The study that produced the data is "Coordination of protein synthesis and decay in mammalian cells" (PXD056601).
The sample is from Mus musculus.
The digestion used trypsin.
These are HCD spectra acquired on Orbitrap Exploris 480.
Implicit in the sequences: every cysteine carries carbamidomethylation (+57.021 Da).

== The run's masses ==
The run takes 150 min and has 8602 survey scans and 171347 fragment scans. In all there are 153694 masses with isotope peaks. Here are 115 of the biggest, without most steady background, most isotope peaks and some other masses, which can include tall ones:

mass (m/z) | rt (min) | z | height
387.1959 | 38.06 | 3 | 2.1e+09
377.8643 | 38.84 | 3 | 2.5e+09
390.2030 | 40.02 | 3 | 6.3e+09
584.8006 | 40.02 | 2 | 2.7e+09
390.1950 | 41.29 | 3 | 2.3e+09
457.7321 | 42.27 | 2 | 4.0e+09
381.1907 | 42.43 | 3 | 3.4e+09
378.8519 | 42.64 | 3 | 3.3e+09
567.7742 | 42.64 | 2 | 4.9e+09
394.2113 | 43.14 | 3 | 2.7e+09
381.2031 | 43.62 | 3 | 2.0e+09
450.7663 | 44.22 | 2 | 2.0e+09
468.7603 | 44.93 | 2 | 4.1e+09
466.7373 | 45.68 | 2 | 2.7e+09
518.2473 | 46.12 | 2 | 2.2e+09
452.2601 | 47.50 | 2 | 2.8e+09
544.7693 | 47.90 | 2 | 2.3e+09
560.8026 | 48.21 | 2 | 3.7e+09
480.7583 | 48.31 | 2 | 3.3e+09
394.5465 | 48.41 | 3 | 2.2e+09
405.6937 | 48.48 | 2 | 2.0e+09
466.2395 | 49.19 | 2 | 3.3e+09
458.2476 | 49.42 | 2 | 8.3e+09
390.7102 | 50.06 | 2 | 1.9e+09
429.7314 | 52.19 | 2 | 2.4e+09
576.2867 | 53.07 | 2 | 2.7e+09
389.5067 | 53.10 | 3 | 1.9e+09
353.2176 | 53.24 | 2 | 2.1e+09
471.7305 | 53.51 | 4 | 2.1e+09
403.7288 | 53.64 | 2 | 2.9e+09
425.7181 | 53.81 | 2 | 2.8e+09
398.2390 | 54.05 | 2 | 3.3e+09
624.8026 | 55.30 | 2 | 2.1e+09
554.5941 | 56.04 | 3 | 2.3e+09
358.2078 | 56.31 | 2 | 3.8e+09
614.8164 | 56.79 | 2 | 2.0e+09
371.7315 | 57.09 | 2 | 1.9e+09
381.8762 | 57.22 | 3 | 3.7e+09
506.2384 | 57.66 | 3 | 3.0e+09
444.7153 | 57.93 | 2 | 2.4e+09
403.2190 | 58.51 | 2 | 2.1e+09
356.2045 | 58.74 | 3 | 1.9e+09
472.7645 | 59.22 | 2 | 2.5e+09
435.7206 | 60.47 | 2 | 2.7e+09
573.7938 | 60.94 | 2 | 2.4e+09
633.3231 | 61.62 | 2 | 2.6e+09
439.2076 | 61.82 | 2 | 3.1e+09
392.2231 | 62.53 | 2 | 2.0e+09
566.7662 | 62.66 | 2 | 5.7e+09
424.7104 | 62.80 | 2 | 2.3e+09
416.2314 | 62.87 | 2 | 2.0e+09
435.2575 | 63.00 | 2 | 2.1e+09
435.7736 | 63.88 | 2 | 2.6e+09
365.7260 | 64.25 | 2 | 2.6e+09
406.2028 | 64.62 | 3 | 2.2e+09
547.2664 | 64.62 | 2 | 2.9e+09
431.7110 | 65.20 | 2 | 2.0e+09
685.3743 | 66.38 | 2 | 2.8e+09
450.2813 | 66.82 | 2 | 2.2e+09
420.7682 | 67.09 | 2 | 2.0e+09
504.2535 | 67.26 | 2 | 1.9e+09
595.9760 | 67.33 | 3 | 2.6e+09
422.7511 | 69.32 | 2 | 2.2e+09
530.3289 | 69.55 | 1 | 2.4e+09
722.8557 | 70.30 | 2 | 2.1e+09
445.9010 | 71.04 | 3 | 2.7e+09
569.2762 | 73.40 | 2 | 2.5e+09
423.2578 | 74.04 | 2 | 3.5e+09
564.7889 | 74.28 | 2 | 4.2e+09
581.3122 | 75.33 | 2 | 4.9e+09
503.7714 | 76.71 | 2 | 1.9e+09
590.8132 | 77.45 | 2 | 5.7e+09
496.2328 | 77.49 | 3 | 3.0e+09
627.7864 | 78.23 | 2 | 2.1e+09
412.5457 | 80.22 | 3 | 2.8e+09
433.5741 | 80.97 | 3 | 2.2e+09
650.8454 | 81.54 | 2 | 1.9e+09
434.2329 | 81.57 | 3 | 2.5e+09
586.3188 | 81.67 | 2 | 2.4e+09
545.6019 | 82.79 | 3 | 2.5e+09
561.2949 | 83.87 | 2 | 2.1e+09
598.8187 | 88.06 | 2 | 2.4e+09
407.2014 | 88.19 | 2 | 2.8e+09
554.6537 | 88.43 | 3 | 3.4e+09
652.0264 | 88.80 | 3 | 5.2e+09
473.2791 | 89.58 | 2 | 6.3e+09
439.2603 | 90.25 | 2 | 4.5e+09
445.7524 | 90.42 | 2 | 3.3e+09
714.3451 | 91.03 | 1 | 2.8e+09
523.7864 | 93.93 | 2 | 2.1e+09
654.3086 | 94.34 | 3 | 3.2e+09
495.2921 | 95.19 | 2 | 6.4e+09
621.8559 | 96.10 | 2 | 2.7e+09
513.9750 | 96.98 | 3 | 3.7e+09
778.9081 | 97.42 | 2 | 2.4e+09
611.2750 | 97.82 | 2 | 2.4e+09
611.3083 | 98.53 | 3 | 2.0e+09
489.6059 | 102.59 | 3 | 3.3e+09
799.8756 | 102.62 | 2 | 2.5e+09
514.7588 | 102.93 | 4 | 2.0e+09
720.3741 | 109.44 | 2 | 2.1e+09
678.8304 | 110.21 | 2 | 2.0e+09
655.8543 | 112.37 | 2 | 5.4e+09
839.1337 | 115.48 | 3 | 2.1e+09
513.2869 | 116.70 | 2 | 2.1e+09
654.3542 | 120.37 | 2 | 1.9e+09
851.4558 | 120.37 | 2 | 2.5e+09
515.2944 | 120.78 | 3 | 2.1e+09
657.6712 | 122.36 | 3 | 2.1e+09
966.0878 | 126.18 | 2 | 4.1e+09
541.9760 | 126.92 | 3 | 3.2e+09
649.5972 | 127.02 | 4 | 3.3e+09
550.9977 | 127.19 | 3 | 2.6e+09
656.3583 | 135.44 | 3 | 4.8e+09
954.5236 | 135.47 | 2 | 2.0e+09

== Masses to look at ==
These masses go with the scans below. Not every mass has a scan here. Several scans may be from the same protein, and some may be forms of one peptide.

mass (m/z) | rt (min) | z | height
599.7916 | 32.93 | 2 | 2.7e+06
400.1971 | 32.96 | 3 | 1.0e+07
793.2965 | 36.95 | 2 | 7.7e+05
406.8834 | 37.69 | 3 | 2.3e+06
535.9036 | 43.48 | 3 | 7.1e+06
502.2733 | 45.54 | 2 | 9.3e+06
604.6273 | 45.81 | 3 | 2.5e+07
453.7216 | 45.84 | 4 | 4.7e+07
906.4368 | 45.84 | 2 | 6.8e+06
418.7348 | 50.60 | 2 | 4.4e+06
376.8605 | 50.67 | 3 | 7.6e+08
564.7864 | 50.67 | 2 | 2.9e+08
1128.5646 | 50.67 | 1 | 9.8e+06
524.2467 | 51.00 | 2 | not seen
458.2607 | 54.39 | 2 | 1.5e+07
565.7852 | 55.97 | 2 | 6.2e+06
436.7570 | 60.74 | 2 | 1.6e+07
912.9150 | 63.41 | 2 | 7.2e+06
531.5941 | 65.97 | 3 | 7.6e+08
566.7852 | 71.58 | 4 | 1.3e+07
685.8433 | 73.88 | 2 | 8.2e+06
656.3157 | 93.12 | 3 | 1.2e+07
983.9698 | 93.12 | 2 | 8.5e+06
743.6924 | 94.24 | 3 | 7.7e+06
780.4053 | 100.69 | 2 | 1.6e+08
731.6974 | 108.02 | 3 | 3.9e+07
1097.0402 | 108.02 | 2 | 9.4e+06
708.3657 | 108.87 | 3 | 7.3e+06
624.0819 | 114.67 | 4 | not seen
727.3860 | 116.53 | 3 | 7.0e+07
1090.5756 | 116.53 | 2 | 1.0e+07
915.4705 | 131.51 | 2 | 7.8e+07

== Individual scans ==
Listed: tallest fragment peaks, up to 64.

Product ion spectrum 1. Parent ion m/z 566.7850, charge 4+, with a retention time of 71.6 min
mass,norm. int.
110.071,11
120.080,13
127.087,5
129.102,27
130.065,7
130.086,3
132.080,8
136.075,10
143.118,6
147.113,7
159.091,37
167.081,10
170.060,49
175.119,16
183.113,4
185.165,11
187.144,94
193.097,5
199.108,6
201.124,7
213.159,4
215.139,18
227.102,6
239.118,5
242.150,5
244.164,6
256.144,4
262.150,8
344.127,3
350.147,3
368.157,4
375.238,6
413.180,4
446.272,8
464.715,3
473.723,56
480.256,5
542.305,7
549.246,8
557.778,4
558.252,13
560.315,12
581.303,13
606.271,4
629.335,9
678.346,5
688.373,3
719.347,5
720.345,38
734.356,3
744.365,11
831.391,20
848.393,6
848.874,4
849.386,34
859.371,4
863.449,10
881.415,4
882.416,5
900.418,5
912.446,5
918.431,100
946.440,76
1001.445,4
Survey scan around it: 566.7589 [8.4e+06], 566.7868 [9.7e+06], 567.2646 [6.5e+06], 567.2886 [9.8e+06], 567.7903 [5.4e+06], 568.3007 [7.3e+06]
Assignment: VLQVKPMDMEETPHSPQAAR (prob. 0.90)
Identified fragments:
110.07 immonium H
175.12 y1+
185.17 a2+
213.16 b2+
542.31 y5+
629.34 y6+
848.87 y15++
863.45 y8+
Another precursor seems to contribute: WPECNALSR, charge 2, m/z 566.76; its peaks: y2+ 262.15, b3+ 413.18, y4+ 446.27, y5+ 560.32, y6+ 720.35, y7+ 849.39, y8+ 946.44

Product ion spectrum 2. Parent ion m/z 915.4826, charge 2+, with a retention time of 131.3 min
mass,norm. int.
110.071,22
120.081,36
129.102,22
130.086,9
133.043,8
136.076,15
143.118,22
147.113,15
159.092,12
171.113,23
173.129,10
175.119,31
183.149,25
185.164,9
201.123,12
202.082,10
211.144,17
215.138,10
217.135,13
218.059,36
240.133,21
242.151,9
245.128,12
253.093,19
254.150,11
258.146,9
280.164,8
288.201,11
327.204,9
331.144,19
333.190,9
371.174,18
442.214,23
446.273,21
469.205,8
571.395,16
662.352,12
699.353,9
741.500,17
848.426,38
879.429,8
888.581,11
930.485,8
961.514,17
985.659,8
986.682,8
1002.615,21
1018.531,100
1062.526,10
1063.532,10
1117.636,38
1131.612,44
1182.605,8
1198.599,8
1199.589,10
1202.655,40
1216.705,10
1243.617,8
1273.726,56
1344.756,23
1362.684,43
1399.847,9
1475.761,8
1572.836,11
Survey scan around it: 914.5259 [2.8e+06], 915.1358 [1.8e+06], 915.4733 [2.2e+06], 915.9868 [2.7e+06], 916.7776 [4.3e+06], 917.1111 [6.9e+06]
Assignment: GLSPLCAIGLWTDISAR (prob. 0.99)
Identified fragments:
133.04 immonium C(cam)
143.12 a2+
159.09 immonium W
171.11 b2+
173.13 internal LS-CO
175.12 y1+
183.15 internal PL-CO
201.12 internal LS
211.14 internal PL
240.13 b3-H2O+
242.15 internal AIG
258.15 b3+
333.19 y3+
371.17 internal PLC
442.21 internal PLCA
446.27 y4+
662.35 y6+
699.35 b7+
848.43 y7+
961.51 y8+
1018.53 y9+
1131.61 y10+
1202.66 y11+
1362.68 y12+
1475.76 y13+
1572.84 y14+

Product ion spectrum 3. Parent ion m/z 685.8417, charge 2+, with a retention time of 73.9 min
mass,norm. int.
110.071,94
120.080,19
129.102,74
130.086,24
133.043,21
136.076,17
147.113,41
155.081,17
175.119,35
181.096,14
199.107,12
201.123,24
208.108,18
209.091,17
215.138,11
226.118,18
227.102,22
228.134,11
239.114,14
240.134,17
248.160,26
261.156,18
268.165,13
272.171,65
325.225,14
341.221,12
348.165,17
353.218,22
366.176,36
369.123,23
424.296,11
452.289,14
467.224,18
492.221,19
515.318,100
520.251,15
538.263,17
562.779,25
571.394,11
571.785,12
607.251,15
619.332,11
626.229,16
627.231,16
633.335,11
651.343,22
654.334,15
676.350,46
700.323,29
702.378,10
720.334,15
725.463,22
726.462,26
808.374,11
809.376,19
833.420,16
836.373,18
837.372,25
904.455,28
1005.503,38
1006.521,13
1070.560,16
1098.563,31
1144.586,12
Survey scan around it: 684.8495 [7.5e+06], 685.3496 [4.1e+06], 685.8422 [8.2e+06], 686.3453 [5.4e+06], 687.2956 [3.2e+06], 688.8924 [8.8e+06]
Assignment: DIHTALLDCANK (prob. 0.99)
Identified fragments:
110.07 immonium H
129.10 y1-H2O+
130.09 y1-NH3+
133.04 immonium C(cam)
147.11 y1+
201.12 a2+
261.16 y2+
348.17 b3-H2O+
366.18 b3+
467.22 b4+
492.22 y4+
520.25 b9++
538.26 b5+
562.78 y10-H2O++
571.79 y10++
607.25 y5+
633.34 b6-H2O+
651.34 b6+
720.33 y6+
833.42 y7+
904.46 y8+
1005.50 y9+

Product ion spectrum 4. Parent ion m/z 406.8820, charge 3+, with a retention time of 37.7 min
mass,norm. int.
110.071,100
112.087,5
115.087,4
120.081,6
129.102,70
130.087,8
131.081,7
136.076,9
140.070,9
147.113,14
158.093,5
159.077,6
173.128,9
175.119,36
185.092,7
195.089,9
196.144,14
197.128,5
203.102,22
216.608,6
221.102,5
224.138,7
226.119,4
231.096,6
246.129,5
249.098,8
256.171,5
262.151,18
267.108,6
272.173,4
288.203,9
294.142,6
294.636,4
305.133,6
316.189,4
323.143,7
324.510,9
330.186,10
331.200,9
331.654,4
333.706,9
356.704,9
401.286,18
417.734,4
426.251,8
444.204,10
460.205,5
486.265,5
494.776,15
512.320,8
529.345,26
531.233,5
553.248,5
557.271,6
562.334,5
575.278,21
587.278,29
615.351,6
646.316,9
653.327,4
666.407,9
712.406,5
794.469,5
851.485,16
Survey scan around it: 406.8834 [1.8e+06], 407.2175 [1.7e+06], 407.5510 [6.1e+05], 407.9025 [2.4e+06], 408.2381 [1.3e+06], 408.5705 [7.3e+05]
Assignment: TEHGQHQLLR (prob. 0.99)
Identified fragments:
110.07 immonium H
112.09 immonium R-NH3
158.09 y1-NH3+
175.12 y1+
195.09 internal HG
203.10 a2+
231.10 b2+
249.10 internal EH-H2O
267.11 internal EH
288.20 y2+
330.19 y8+++
333.71 y5++
401.29 y3+
417.73 y7-NH3++
426.25 y7++
460.21 internal HGQH
486.27 y8-NH3++
494.78 y8++
512.32 y4-NH3+
529.35 y4+
666.41 y5+
794.47 y6+
851.49 y7+

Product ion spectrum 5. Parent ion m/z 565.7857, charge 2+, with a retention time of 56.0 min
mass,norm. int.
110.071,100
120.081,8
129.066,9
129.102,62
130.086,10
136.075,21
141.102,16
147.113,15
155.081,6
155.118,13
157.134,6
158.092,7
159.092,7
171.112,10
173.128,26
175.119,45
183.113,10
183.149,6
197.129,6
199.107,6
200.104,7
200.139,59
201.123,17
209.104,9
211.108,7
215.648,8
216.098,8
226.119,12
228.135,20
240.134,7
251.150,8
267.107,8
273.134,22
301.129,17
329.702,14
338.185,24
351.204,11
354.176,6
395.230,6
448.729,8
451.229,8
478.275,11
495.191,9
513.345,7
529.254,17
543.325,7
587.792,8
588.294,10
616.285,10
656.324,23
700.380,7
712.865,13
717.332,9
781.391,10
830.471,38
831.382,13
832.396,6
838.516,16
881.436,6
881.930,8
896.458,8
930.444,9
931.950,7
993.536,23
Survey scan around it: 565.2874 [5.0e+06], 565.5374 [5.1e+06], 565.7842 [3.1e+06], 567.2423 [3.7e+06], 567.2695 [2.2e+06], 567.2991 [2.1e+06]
Assignment: SIVNTSPPCR (prob. 0.99)
Identified fragments:
158.09 y1-NH3+
173.13 a2+
175.12 y1+
183.11 b2-H2O+
201.12 b2+
529.25 y4+
616.29 y5+
717.33 y6+
831.38 y7+
930.44 y8+

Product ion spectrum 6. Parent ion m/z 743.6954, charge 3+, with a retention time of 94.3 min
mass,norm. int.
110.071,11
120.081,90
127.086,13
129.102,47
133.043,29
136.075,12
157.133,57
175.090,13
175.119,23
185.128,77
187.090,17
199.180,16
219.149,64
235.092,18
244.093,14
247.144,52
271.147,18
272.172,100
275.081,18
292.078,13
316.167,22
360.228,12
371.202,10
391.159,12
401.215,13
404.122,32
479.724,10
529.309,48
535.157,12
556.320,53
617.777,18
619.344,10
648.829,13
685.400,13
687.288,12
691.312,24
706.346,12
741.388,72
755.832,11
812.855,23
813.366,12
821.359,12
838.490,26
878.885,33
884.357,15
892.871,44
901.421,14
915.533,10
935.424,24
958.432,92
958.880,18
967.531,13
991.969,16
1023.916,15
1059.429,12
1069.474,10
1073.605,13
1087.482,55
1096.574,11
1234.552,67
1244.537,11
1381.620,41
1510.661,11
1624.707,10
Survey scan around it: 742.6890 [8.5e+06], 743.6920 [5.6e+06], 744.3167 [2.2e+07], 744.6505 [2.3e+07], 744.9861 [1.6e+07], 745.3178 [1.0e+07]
Assignment: FVLLDDDDAEEEGPKPGLGGR (prob. 0.99)
Identified fragments:
120.08 immonium F
175.12 y1+
219.15 a2+
247.14 b2+
360.23 b3+
556.32 y6+
648.83 y13++
706.35 y14++
812.86 y16-NH3++
838.49 y9+
878.89 y17++
935.42 y18++
967.53 y10+
991.97 y19++
1096.57 y11+
1244.54 b11-H2O+
1624.71 y16-NH3+

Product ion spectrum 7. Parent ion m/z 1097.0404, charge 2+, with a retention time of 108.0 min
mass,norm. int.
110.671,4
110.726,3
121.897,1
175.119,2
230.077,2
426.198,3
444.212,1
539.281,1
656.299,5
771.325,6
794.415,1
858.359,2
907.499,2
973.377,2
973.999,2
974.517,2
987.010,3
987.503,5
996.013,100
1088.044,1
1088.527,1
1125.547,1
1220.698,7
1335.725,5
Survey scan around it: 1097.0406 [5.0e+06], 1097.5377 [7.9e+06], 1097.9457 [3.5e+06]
Assignment: SDPGRETDDTLVLSFVGQTR (prob. 0.90)
Identified fragments:
175.12 y1+
656.30 internal PGRETD
794.42 y7+
858.36 b8+
907.50 y8+
973.38 b9+
987.01 y18-H2O++
987.50 y18-NH3++
996.01 y18++
1088.04 prec-H2O++
1088.53 prec-NH3++
1220.70 y11+
1335.73 y12+

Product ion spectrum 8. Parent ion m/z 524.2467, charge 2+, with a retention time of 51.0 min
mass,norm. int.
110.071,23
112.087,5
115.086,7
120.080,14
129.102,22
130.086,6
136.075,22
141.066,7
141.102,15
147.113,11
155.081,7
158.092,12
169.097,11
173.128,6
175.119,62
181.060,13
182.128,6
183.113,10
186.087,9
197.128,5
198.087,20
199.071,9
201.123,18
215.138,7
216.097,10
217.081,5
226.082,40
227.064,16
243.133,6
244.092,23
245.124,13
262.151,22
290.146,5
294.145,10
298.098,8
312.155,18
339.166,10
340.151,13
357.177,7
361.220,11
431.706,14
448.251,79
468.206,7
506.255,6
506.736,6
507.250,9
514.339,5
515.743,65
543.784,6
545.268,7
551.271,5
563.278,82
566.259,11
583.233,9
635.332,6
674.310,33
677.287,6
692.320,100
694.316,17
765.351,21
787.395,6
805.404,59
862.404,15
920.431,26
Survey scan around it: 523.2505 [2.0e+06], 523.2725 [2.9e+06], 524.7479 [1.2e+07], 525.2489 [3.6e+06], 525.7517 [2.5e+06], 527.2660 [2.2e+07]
Assignment: GGAPAQFEDR (prob. 0.99)
Identified fragments:
112.09 immonium R-NH3
120.08 immonium F
158.09 a3+
175.12 y1+
186.09 b3+
290.15 y2+
431.71 y7++
566.26 y4+
677.29 y5-NH3+
694.32 y5+
765.35 y6+
862.40 y7+

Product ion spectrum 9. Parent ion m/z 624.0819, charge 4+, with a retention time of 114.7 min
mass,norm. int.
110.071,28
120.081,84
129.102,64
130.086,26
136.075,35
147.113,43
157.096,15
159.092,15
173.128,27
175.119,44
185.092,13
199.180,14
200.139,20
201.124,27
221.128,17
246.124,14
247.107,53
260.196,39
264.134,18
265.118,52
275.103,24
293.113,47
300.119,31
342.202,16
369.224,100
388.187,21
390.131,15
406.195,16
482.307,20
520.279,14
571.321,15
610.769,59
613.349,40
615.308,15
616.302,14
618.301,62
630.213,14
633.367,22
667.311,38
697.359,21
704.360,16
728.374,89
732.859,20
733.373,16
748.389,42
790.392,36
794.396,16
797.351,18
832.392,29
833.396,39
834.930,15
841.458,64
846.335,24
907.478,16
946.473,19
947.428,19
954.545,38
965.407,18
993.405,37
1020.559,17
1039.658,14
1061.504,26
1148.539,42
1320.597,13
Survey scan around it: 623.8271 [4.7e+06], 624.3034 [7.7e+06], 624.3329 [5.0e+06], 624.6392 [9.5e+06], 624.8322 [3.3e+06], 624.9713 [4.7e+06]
Assignment: unassigned
Some peaks fit a peptide that may have been co-isolated: EYLLDMIPPR, charge 2, m/z 623.83; its peaks: y1+ 175.12, b2+ 293.11, y3+ 369.22, b3+ 406.20, y4+ 482.31, y5+ 613.35, y6+ 728.37, y7+ 841.46, y8+ 954.55

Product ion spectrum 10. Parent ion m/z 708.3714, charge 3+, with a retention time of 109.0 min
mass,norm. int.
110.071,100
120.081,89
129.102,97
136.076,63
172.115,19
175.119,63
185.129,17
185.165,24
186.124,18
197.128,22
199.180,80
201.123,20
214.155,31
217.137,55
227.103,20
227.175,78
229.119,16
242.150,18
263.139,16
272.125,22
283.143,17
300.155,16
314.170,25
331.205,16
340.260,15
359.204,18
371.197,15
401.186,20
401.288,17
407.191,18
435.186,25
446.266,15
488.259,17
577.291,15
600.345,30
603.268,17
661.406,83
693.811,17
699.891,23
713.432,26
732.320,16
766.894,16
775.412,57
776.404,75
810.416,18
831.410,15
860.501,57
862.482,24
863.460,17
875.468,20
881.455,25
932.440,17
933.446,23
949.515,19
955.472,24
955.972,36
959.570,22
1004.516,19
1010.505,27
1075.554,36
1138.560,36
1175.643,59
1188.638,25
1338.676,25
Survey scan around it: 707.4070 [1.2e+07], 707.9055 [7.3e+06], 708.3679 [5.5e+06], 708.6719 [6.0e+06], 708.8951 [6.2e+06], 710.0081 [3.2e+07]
Assignment: MLQEAVLSIQEAQQELHR (prob. 0.90)
Identified fragments:
110.07 immonium H
175.12 y1+
217.14 a2+
810.42 y6+
881.46 y7+
1010.51 y8+
1138.56 y9+
1338.68 y11+
Another precursor seems to contribute: QLSEVFIQLPSR, charge 2, m/z 708.89; its peaks: b2+ 242.15, y3+ 359.20, y5+ 600.35, y6+ 713.43, y7+ 860.50, y8+ 959.57, y10+ 1175.64

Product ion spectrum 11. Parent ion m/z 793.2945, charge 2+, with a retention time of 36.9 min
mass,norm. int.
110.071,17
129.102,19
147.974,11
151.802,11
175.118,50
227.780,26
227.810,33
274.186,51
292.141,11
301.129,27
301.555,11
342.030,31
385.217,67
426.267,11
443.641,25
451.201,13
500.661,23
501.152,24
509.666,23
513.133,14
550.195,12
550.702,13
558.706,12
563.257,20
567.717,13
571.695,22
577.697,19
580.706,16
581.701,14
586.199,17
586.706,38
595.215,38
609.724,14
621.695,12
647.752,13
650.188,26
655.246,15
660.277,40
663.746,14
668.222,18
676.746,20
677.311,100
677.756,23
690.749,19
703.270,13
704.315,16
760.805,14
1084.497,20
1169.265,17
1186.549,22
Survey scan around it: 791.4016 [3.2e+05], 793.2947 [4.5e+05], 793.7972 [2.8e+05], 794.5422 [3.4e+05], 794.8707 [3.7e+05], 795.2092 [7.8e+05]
Assignment: unidentified

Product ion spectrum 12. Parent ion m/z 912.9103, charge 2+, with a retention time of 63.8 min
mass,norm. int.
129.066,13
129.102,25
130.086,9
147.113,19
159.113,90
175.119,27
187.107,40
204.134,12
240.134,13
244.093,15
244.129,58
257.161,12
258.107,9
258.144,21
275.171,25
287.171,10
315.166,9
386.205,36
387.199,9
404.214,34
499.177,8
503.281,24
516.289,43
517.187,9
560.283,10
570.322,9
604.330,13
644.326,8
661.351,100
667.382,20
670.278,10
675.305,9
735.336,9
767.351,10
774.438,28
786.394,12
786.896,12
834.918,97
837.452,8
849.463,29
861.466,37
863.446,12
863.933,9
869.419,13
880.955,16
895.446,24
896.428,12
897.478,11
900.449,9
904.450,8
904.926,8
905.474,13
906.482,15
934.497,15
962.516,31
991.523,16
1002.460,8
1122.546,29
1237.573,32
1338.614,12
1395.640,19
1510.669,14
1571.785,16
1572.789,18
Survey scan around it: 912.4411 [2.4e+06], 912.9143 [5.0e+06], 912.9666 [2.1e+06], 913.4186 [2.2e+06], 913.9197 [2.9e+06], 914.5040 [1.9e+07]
Assignment: SVGADGTDCTSIGTVEQK (prob. 0.90)
Identified fragments:
129.07 internal GA
129.10 y1-H2O+
130.09 y1-NH3+
147.11 y1+
159.11 a2+
187.11 b2+
244.09 internal GAD
244.13 b3+
257.16 y2-H2O+
258.11 internal EQ
258.14 y2-NH3+
275.17 y2+
287.17 a4+
315.17 b4+
386.21 y3-H2O+
404.21 y3+
503.28 y4+
604.33 y5+
644.33 y6-NH3+
661.35 y6+
774.44 y7+
861.47 y8+
962.52 y9+
1122.55 y10+
1237.57 y11+
1338.61 y12+
1395.64 y13+
1510.67 y14+

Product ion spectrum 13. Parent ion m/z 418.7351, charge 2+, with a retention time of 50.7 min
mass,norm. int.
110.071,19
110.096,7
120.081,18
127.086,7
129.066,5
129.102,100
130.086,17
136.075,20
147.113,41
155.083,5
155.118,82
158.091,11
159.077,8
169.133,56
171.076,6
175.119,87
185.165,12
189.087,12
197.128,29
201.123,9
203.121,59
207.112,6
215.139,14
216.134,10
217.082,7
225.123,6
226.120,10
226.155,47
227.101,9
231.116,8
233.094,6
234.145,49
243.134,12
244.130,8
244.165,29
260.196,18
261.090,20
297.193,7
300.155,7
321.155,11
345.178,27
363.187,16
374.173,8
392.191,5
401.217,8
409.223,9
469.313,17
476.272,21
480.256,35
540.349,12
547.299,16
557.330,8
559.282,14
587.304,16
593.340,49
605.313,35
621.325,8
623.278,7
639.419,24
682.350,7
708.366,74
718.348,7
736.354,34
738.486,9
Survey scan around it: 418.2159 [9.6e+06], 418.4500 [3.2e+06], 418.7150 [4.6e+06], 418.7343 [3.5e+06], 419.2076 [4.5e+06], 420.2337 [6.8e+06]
Assignment: KDIAAYR (prob. 0.95)
Identified fragments:
136.08 immonium Y
158.09 y1-NH3+
175.12 y1+
216.13 a2+
226.12 b2-H2O+
227.10 b2-NH3+
244.13 b2+
300.16 internal DIA
321.16 y2-NH3+
392.19 y3-NH3+
409.22 y3+
480.26 y4+
593.34 y5+
708.37 y6+
Another precursor seems to contribute: VMELESK, charge 2, m/z 418.22; its peaks: y1+ 147.11, b2+ 231.12, y2+ 234.15, y3+ 363.19, y4+ 476.27, y5+ 605.31, y6+ 736.35

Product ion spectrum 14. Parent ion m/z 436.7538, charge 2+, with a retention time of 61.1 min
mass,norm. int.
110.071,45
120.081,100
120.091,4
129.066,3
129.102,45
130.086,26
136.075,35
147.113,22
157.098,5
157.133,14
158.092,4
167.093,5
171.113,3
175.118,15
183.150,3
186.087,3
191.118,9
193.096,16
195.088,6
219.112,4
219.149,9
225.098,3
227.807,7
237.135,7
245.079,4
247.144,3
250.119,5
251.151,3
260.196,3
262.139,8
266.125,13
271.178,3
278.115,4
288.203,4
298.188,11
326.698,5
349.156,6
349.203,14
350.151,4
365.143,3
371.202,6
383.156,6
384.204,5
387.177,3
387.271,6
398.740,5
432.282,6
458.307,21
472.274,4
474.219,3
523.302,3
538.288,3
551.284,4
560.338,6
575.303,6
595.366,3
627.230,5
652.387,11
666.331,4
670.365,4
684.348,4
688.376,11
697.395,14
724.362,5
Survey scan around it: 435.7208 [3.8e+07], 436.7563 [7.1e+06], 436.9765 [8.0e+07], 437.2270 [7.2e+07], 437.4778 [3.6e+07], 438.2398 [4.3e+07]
Assignment: no peptide assigned

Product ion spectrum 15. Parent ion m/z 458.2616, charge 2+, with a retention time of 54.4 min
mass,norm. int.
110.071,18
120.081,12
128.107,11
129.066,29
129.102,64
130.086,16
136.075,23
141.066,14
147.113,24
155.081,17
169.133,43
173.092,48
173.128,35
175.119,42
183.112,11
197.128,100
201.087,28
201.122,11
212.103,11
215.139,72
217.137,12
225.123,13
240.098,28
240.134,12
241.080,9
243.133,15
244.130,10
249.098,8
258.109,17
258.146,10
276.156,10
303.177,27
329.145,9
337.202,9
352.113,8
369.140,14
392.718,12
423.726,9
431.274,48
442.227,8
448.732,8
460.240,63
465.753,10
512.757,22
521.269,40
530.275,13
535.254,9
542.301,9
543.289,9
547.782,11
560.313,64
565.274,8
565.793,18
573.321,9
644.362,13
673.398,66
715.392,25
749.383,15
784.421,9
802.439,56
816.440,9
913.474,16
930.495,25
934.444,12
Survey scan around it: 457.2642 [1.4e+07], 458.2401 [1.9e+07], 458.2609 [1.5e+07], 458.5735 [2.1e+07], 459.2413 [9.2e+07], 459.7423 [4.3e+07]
Assignment: VTAALPSEK (prob. 0.99)
Identified fragments:
129.10 y1-H2O+
130.09 y1-NH3+
147.11 y1+
173.13 a2+
183.11 b2-H2O+
201.12 b2+
258.15 y2-H2O+
276.16 y2+
442.23 y4-H2O+
460.24 y4+
573.32 y5+
644.36 y6+
715.39 y7+
816.44 y8+
Another precursor seems to contribute: ELAEQELEKQR, charge 3, m/z 458.24; its peaks: y1+ 175.12, b2+ 243.13, y2+ 303.18, y3+ 431.27, y4+ 560.31, y5+ 673.40, y6+ 802.44, y7+ 930.50

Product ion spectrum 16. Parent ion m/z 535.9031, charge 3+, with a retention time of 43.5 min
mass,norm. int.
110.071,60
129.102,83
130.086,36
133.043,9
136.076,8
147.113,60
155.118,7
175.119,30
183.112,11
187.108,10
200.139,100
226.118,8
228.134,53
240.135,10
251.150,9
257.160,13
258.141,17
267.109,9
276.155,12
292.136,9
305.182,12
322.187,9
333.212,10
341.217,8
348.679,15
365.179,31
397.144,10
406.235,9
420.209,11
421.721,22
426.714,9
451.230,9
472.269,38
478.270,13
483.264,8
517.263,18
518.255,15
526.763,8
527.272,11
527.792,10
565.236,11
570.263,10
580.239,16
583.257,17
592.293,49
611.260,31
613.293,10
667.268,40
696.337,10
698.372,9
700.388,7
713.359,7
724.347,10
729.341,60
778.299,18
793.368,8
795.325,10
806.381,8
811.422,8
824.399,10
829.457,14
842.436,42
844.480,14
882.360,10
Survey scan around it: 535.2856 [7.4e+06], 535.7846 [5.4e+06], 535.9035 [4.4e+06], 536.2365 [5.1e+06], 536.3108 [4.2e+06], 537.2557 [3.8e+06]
Assignment: LAHECLSQSCDSAK (prob. 0.99)
Identified fragments:
110.07 immonium H
129.10 y1-H2O+
130.09 y1-NH3+
133.04 immonium C(cam)
147.11 y1+
200.14 y2-H2O+
226.12 b4++
305.18 y3+
322.19 b3+
420.21 y4+
451.23 b4+
580.24 y5+
611.26 b5+
667.27 y6+
724.35 b6+
778.30 y7-NH3+
793.37 b7-H2O+
795.33 y7+
882.36 y8+
Another precursor seems to contribute: NIIHGSDSVK, charge 2, m/z 535.28; its peaks: b2+ 228.13, y3+ 333.21, b3+ 341.22, y6+ 592.29, y8+ 842.44

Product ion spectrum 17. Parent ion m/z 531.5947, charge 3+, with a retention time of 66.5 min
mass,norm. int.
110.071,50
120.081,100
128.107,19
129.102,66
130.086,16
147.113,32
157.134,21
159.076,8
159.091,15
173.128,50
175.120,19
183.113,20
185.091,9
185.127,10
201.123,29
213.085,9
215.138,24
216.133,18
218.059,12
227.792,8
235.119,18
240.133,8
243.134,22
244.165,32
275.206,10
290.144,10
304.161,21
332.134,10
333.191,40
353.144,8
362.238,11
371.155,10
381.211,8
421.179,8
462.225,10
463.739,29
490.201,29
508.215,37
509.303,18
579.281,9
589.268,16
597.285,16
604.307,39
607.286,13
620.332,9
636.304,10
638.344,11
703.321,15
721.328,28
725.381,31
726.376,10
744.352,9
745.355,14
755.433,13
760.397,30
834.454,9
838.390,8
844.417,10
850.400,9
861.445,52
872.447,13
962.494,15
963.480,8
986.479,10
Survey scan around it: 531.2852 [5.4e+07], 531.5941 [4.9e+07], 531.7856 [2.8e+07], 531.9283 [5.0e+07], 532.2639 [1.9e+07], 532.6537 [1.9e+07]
Assignment: HPDASVNFSEFSKK (prob. 0.99)
Identified fragments:
110.07 immonium H
120.08 immonium F
129.10 y1-H2O+
130.09 y1-NH3+
147.11 y1+
235.12 b2+
275.21 y2+
332.13 b3-H2O+
362.24 y3+
371.16 internal PDAS
421.18 b4+
490.20 b5-H2O+
508.22 b5+
509.30 y4+
589.27 b6-H2O+
607.29 b6+
620.33 y5-H2O+
638.34 y5+
703.32 b7-H2O+
721.33 b7+
725.38 y6+
850.40 b8-H2O+
872.45 y7+
986.48 y8+
Another precursor seems to contribute: VTTGVAAEWK, charge 2, m/z 531.29; its peaks: b2+ 201.12, y2+ 333.19, y5+ 604.31, y7+ 760.40, y8+ 861.45, y9+ 962.49

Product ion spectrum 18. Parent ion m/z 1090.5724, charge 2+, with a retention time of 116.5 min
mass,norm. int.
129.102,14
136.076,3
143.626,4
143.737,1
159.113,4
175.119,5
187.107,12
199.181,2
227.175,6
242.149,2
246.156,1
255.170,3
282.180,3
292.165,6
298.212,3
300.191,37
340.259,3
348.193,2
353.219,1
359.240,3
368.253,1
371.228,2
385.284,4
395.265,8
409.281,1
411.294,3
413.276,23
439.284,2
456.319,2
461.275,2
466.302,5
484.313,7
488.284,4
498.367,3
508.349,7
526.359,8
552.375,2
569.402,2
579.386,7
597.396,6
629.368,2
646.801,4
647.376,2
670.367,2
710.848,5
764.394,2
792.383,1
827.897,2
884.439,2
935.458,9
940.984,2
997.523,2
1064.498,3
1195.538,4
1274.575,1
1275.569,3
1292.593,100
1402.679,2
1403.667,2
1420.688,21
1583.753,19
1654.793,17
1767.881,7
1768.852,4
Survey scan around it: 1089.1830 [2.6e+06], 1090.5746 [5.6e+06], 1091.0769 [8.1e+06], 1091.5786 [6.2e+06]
Assignment: SVLLLAYKPMEGNFEEIAR (prob. 0.99)
Identified fragments:
136.08 immonium Y
159.11 a2+
175.12 y1+
187.11 b2+
199.18 internal LL-CO
227.18 internal LL
246.16 y2+
282.18 b3-H2O+
292.17 internal YK
298.21 internal LLA
300.19 b3+
340.26 internal LLL
348.19 internal LAY
359.24 y3+
385.28 a4+
395.27 b4-H2O+
411.29 internal LLLA
413.28 b4+
461.28 internal LLAY
488.28 y4+
498.37 a5+
508.35 b5-H2O+
526.36 b5+
569.40 a6+
579.39 b6-H2O+
597.40 b6+
646.80 y11++
710.85 y12++
764.39 y6+
792.38 y13++
827.90 y14++
884.44 y15++
935.46 y8+
940.98 y16++
997.52 y17++
1064.50 y9+
1195.54 y10+
1274.58 y11-H2O+
1275.57 y11-NH3+
1292.59 y11+
1402.68 y12-H2O+
1403.67 y12-NH3+
1420.69 y12+
1583.75 y13+
1654.79 y14+
1767.88 y15+

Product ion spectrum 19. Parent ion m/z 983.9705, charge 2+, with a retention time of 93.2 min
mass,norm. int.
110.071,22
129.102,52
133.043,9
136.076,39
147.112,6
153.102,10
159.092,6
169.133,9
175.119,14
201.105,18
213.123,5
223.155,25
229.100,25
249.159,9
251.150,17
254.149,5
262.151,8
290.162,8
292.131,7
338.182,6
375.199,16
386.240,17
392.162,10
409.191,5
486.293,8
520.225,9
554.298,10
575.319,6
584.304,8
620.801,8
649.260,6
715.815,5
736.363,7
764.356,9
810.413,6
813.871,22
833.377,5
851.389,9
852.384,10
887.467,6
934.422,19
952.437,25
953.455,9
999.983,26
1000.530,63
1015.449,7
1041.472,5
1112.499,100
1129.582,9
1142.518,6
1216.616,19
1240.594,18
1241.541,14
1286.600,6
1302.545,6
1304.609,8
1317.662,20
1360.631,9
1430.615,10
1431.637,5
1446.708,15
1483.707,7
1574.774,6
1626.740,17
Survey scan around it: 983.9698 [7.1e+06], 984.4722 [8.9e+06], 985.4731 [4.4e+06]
Assignment: HISPTAPDTLGCYPFYK (prob. 0.90)
Identified fragments:
110.07 immonium H
129.10 y1-H2O+
133.04 immonium C(cam)
136.08 immonium Y
147.11 y1+
223.16 a2+
251.15 b2+
338.18 b3+
554.30 y4+
934.42 y7+
1360.63 y11+
Another precursor seems to contribute: PMYQETSEPSLQALESR, charge 2, m/z 983.46; its peaks: y1+ 175.12, b2+ 229.10, y2+ 262.15, b3+ 392.16, b4+ 520.23, b5+ 649.26, y10+ 1129.58, y11+ 1216.62, y12+ 1317.66, y13+ 1446.71, y14+ 1574.77

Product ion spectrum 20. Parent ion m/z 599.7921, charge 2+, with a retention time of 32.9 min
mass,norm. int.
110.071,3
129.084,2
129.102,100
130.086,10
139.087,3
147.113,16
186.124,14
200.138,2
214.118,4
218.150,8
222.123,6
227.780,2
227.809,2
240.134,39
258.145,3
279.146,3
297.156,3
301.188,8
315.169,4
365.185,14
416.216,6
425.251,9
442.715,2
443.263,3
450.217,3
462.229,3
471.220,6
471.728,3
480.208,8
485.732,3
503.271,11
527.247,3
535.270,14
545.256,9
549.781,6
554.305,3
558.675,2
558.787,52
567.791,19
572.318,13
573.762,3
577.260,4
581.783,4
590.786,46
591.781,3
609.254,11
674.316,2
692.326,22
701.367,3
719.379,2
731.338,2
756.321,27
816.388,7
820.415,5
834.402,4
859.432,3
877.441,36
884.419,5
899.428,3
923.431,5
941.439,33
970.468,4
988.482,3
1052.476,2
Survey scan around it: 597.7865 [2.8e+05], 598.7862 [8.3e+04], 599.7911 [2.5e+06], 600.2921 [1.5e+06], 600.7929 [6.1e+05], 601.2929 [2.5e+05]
Assignment: EKGKFEDM[+15.9949]AK (prob. 0.99)
Identified fragments:
129.10 y1-H2O+
130.09 y1-NH3+
147.11 y1+
186.12 internal KG
200.14 y2-H2O+
218.15 y2+
240.13 b2-H2O+
258.15 b2+
297.16 b3-H2O+
301.19 y3-CH4SO+
315.17 b3+
365.19 y3+
416.22 y4-CH4SO+
425.25 b4-H2O+
442.72 y7++
443.26 b4+
471.22 y8++
480.21 y4+
503.27 y9-CH4SO++
535.27 y9++
545.26 y5-CH4SO+
567.79 prec-CH4SO++
572.32 b5-H2O+
590.79 prec-H2O++
609.25 y5+
692.33 y6-CH4SO+
701.37 b6-H2O+
719.38 b6+
756.32 y6+
816.39 b7-H2O+
820.42 y7-CH4SO+
834.40 b7+
877.44 y8-CH4SO+
884.42 y7+
923.43 y8-H2O+
941.44 y8+
1052.48 b9+

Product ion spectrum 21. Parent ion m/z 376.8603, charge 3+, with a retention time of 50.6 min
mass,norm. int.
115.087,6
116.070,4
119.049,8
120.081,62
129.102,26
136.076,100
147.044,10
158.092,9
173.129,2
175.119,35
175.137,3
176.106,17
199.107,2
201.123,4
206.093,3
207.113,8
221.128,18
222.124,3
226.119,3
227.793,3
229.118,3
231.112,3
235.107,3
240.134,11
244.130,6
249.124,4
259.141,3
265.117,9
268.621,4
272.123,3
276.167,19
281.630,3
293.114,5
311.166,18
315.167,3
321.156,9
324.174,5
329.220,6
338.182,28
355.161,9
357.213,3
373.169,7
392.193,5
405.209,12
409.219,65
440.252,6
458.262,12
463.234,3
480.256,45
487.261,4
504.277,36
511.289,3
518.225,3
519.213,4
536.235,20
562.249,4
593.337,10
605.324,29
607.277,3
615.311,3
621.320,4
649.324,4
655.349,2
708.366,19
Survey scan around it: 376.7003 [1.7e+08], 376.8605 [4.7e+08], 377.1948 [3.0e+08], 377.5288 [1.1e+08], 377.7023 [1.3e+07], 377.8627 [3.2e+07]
Against scan 13, the neutral mass is about 292.10 Da heavier. The peaks in common include that scan's y1+, y3+, y4+, y5+ and y6+. Moved by the same mass: that scan's b2+ to 536.24 (b4+ here).
Assignment: YEKDIAAYR (prob. 0.99)
Identified fragments:
136.08 immonium Y
158.09 y1-NH3+
175.12 y1+
201.12 internal DI-CO
207.11 internal AY-CO
229.12 internal DI
235.11 internal AY
244.13 internal KD
265.12 a2+
268.62 b4++
293.11 b2+
321.16 y2-NH3+
338.18 y2+
355.16 internal EKD-H2O
357.21 internal KDI
373.17 internal EKD
392.19 y3-NH3+
409.22 y3+
463.23 y4-NH3+
480.26 y4+
518.23 b4-H2O+
519.21 b4-NH3+
536.24 b4+
593.34 y5+
621.32 a5+
649.32 b5+
708.37 y6+

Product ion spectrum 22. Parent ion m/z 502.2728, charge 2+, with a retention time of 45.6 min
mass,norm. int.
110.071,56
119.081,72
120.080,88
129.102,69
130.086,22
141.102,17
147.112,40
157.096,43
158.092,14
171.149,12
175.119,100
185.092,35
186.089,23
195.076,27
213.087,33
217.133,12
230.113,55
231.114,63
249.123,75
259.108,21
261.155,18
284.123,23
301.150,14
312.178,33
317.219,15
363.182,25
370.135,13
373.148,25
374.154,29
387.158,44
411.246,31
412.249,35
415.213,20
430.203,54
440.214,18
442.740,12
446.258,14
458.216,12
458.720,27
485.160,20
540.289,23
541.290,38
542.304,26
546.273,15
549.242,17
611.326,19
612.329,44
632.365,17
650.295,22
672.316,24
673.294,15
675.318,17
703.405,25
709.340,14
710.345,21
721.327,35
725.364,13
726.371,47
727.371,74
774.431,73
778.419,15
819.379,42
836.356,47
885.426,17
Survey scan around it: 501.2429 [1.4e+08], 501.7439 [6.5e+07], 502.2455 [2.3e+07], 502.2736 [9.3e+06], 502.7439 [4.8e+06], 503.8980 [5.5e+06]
Assignment: TQAASVEAVK (prob. 0.99)
Identified fragments:
129.10 y1-H2O+
130.09 y1-NH3+
147.11 y1+
213.09 b2-NH3+
230.11 b2+
284.12 b3-NH3+
301.15 b3+
317.22 y3+
442.74 y9-H2O++
446.26 y4+
632.37 y6+
703.41 y7+
774.43 y8+
Another precursor seems to contribute: EFNAEVHR, charge 2, m/z 501.24; its peaks: y1+ 175.12, y2+ 312.18, y3+ 411.25, y4+ 540.29, y5+ 611.33, y6+ 725.36

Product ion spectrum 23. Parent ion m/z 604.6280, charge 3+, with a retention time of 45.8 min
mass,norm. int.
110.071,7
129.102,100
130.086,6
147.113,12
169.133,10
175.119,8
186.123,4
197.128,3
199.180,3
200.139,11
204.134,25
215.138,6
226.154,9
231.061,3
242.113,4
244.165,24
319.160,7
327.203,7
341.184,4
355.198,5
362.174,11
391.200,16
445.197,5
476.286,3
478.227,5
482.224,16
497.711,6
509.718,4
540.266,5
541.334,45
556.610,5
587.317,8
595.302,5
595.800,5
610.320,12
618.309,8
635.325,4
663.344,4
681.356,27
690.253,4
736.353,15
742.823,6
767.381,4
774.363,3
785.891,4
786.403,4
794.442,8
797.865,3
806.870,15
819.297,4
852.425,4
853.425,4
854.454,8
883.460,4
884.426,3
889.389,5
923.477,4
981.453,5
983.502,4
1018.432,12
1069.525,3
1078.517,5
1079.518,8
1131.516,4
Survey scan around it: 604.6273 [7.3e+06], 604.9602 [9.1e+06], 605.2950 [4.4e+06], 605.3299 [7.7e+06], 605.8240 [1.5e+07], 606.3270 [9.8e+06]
Assignment: SGPVSDSLGKEHPASSEK (prob. 0.90)
Identified fragments:
110.07 immonium H
129.10 y1-H2O+
130.09 y1-NH3+
147.11 y1+
242.11 b3+
341.18 b4+
556.61 y16+++
618.31 y6+
635.33 y12++
736.35 y14++
785.89 y15++
1069.53 y10+

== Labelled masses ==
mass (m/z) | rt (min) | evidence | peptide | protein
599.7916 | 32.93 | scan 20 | EKGKFEDM[+15.9949]AK | Hmgb1
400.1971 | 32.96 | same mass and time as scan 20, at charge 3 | EKGKFEDM[+15.9949]AK | Hmgb1
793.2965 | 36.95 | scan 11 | no label | -
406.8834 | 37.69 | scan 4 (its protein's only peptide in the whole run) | TEHGQHQLLR | Gpatch2 (rests on one peptide)
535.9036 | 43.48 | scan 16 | LAHECLSQSCDSAK | Med29
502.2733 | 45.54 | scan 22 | TQAASVEAVK | Pold2
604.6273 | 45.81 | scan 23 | SGPVSDSLGKEHPASSEK | Dido1
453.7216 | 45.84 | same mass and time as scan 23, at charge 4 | SGPVSDSLGKEHPASSEK | Dido1
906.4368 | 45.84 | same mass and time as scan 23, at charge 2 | SGPVSDSLGKEHPASSEK | Dido1
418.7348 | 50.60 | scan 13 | KDIAAYR | Hmgb1 (or a close relative)
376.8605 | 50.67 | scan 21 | YEKDIAAYR | Hmgb1 (or a close relative)
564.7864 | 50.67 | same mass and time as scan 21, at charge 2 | YEKDIAAYR | Hmgb1 (or a close relative)
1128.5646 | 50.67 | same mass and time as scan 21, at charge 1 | YEKDIAAYR | Hmgb1 (or a close relative)
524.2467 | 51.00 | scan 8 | GGAPAQFEDR | Dido1
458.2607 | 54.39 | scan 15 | VTAALPSEK | Dido1
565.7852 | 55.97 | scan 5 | SIVNTSPPCR | Rbm33
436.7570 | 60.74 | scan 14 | no label | -
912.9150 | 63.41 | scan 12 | SVGADGTDCTSIGTVEQK | Dido1
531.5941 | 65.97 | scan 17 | HPDASVNFSEFSKK | Hmgb1
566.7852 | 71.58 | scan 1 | VLQVKPMDMEETPHSPQAAR | Rbm33
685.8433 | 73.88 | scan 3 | DIHTALLDCANK | Med29
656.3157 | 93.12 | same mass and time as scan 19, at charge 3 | HISPTAPDTLGCYPFYK | Pold2
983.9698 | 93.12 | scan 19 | HISPTAPDTLGCYPFYK | Pold2
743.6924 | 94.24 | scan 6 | FVLLDDDDAEEEGPKPGLGGR | Tcf25
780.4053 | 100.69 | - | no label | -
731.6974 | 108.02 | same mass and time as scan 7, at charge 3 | SDPGRETDDTLVLSFVGQTR | Ddb1
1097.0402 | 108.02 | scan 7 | SDPGRETDDTLVLSFVGQTR | Ddb1
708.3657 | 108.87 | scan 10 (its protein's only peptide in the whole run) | MLQEAVLSIQEAQQELHR | Osbpl5 (rests on one peptide)
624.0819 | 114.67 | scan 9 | no label | -
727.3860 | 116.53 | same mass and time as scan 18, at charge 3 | SVLLLAYKPMEGNFEEIAR | Ddb1
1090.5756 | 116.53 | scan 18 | SVLLLAYKPMEGNFEEIAR | Ddb1
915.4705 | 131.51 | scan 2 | GLSPLCAIGLWTDISAR | Ddb1

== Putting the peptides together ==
- Scans 1 and 5: 2 peptides of RNA-binding protein 33 (Rbm33, Q9CXK9). These scans cover residues 787-796 and 988-1007 of its 1231 residues.
- Scans 2, 7 and 18: 3 peptides of DNA damage-binding protein 1 (Ddb1, Q3U1J4). These scans cover residues 415-434, 551-567 and 929-947 of its 1140 residues.
- Scans 3 and 16: 2 peptides of Mediator of RNA polymerase II transcription subunit 29 (Med29, Q9DB91). These scans cover residues 121-134 and 172-183 of its 199 residues.
- Scans 8, 12, 15 and 23: 4 peptides of Death-inducer obliterator 1 (Dido1, Q8C9B9). These scans cover residues 121-138, 339-356, 1226-1234 and 1849-1858 of its 2256 residues.
- Scans 13, 17, 20 and 21: 4 peptides of High mobility group protein B1 (Hmgb1, P63158). These scans cover residues 31-44, 56-65 and 155-163 of its 215 residues. 2 of the peptides could also come from a close relative.
- Scans 19 and 22: 2 peptides of DNA polymerase delta subunit 2 (Pold2, O35654). These scans cover residues 268-277 and 373-389 of its 469 residues.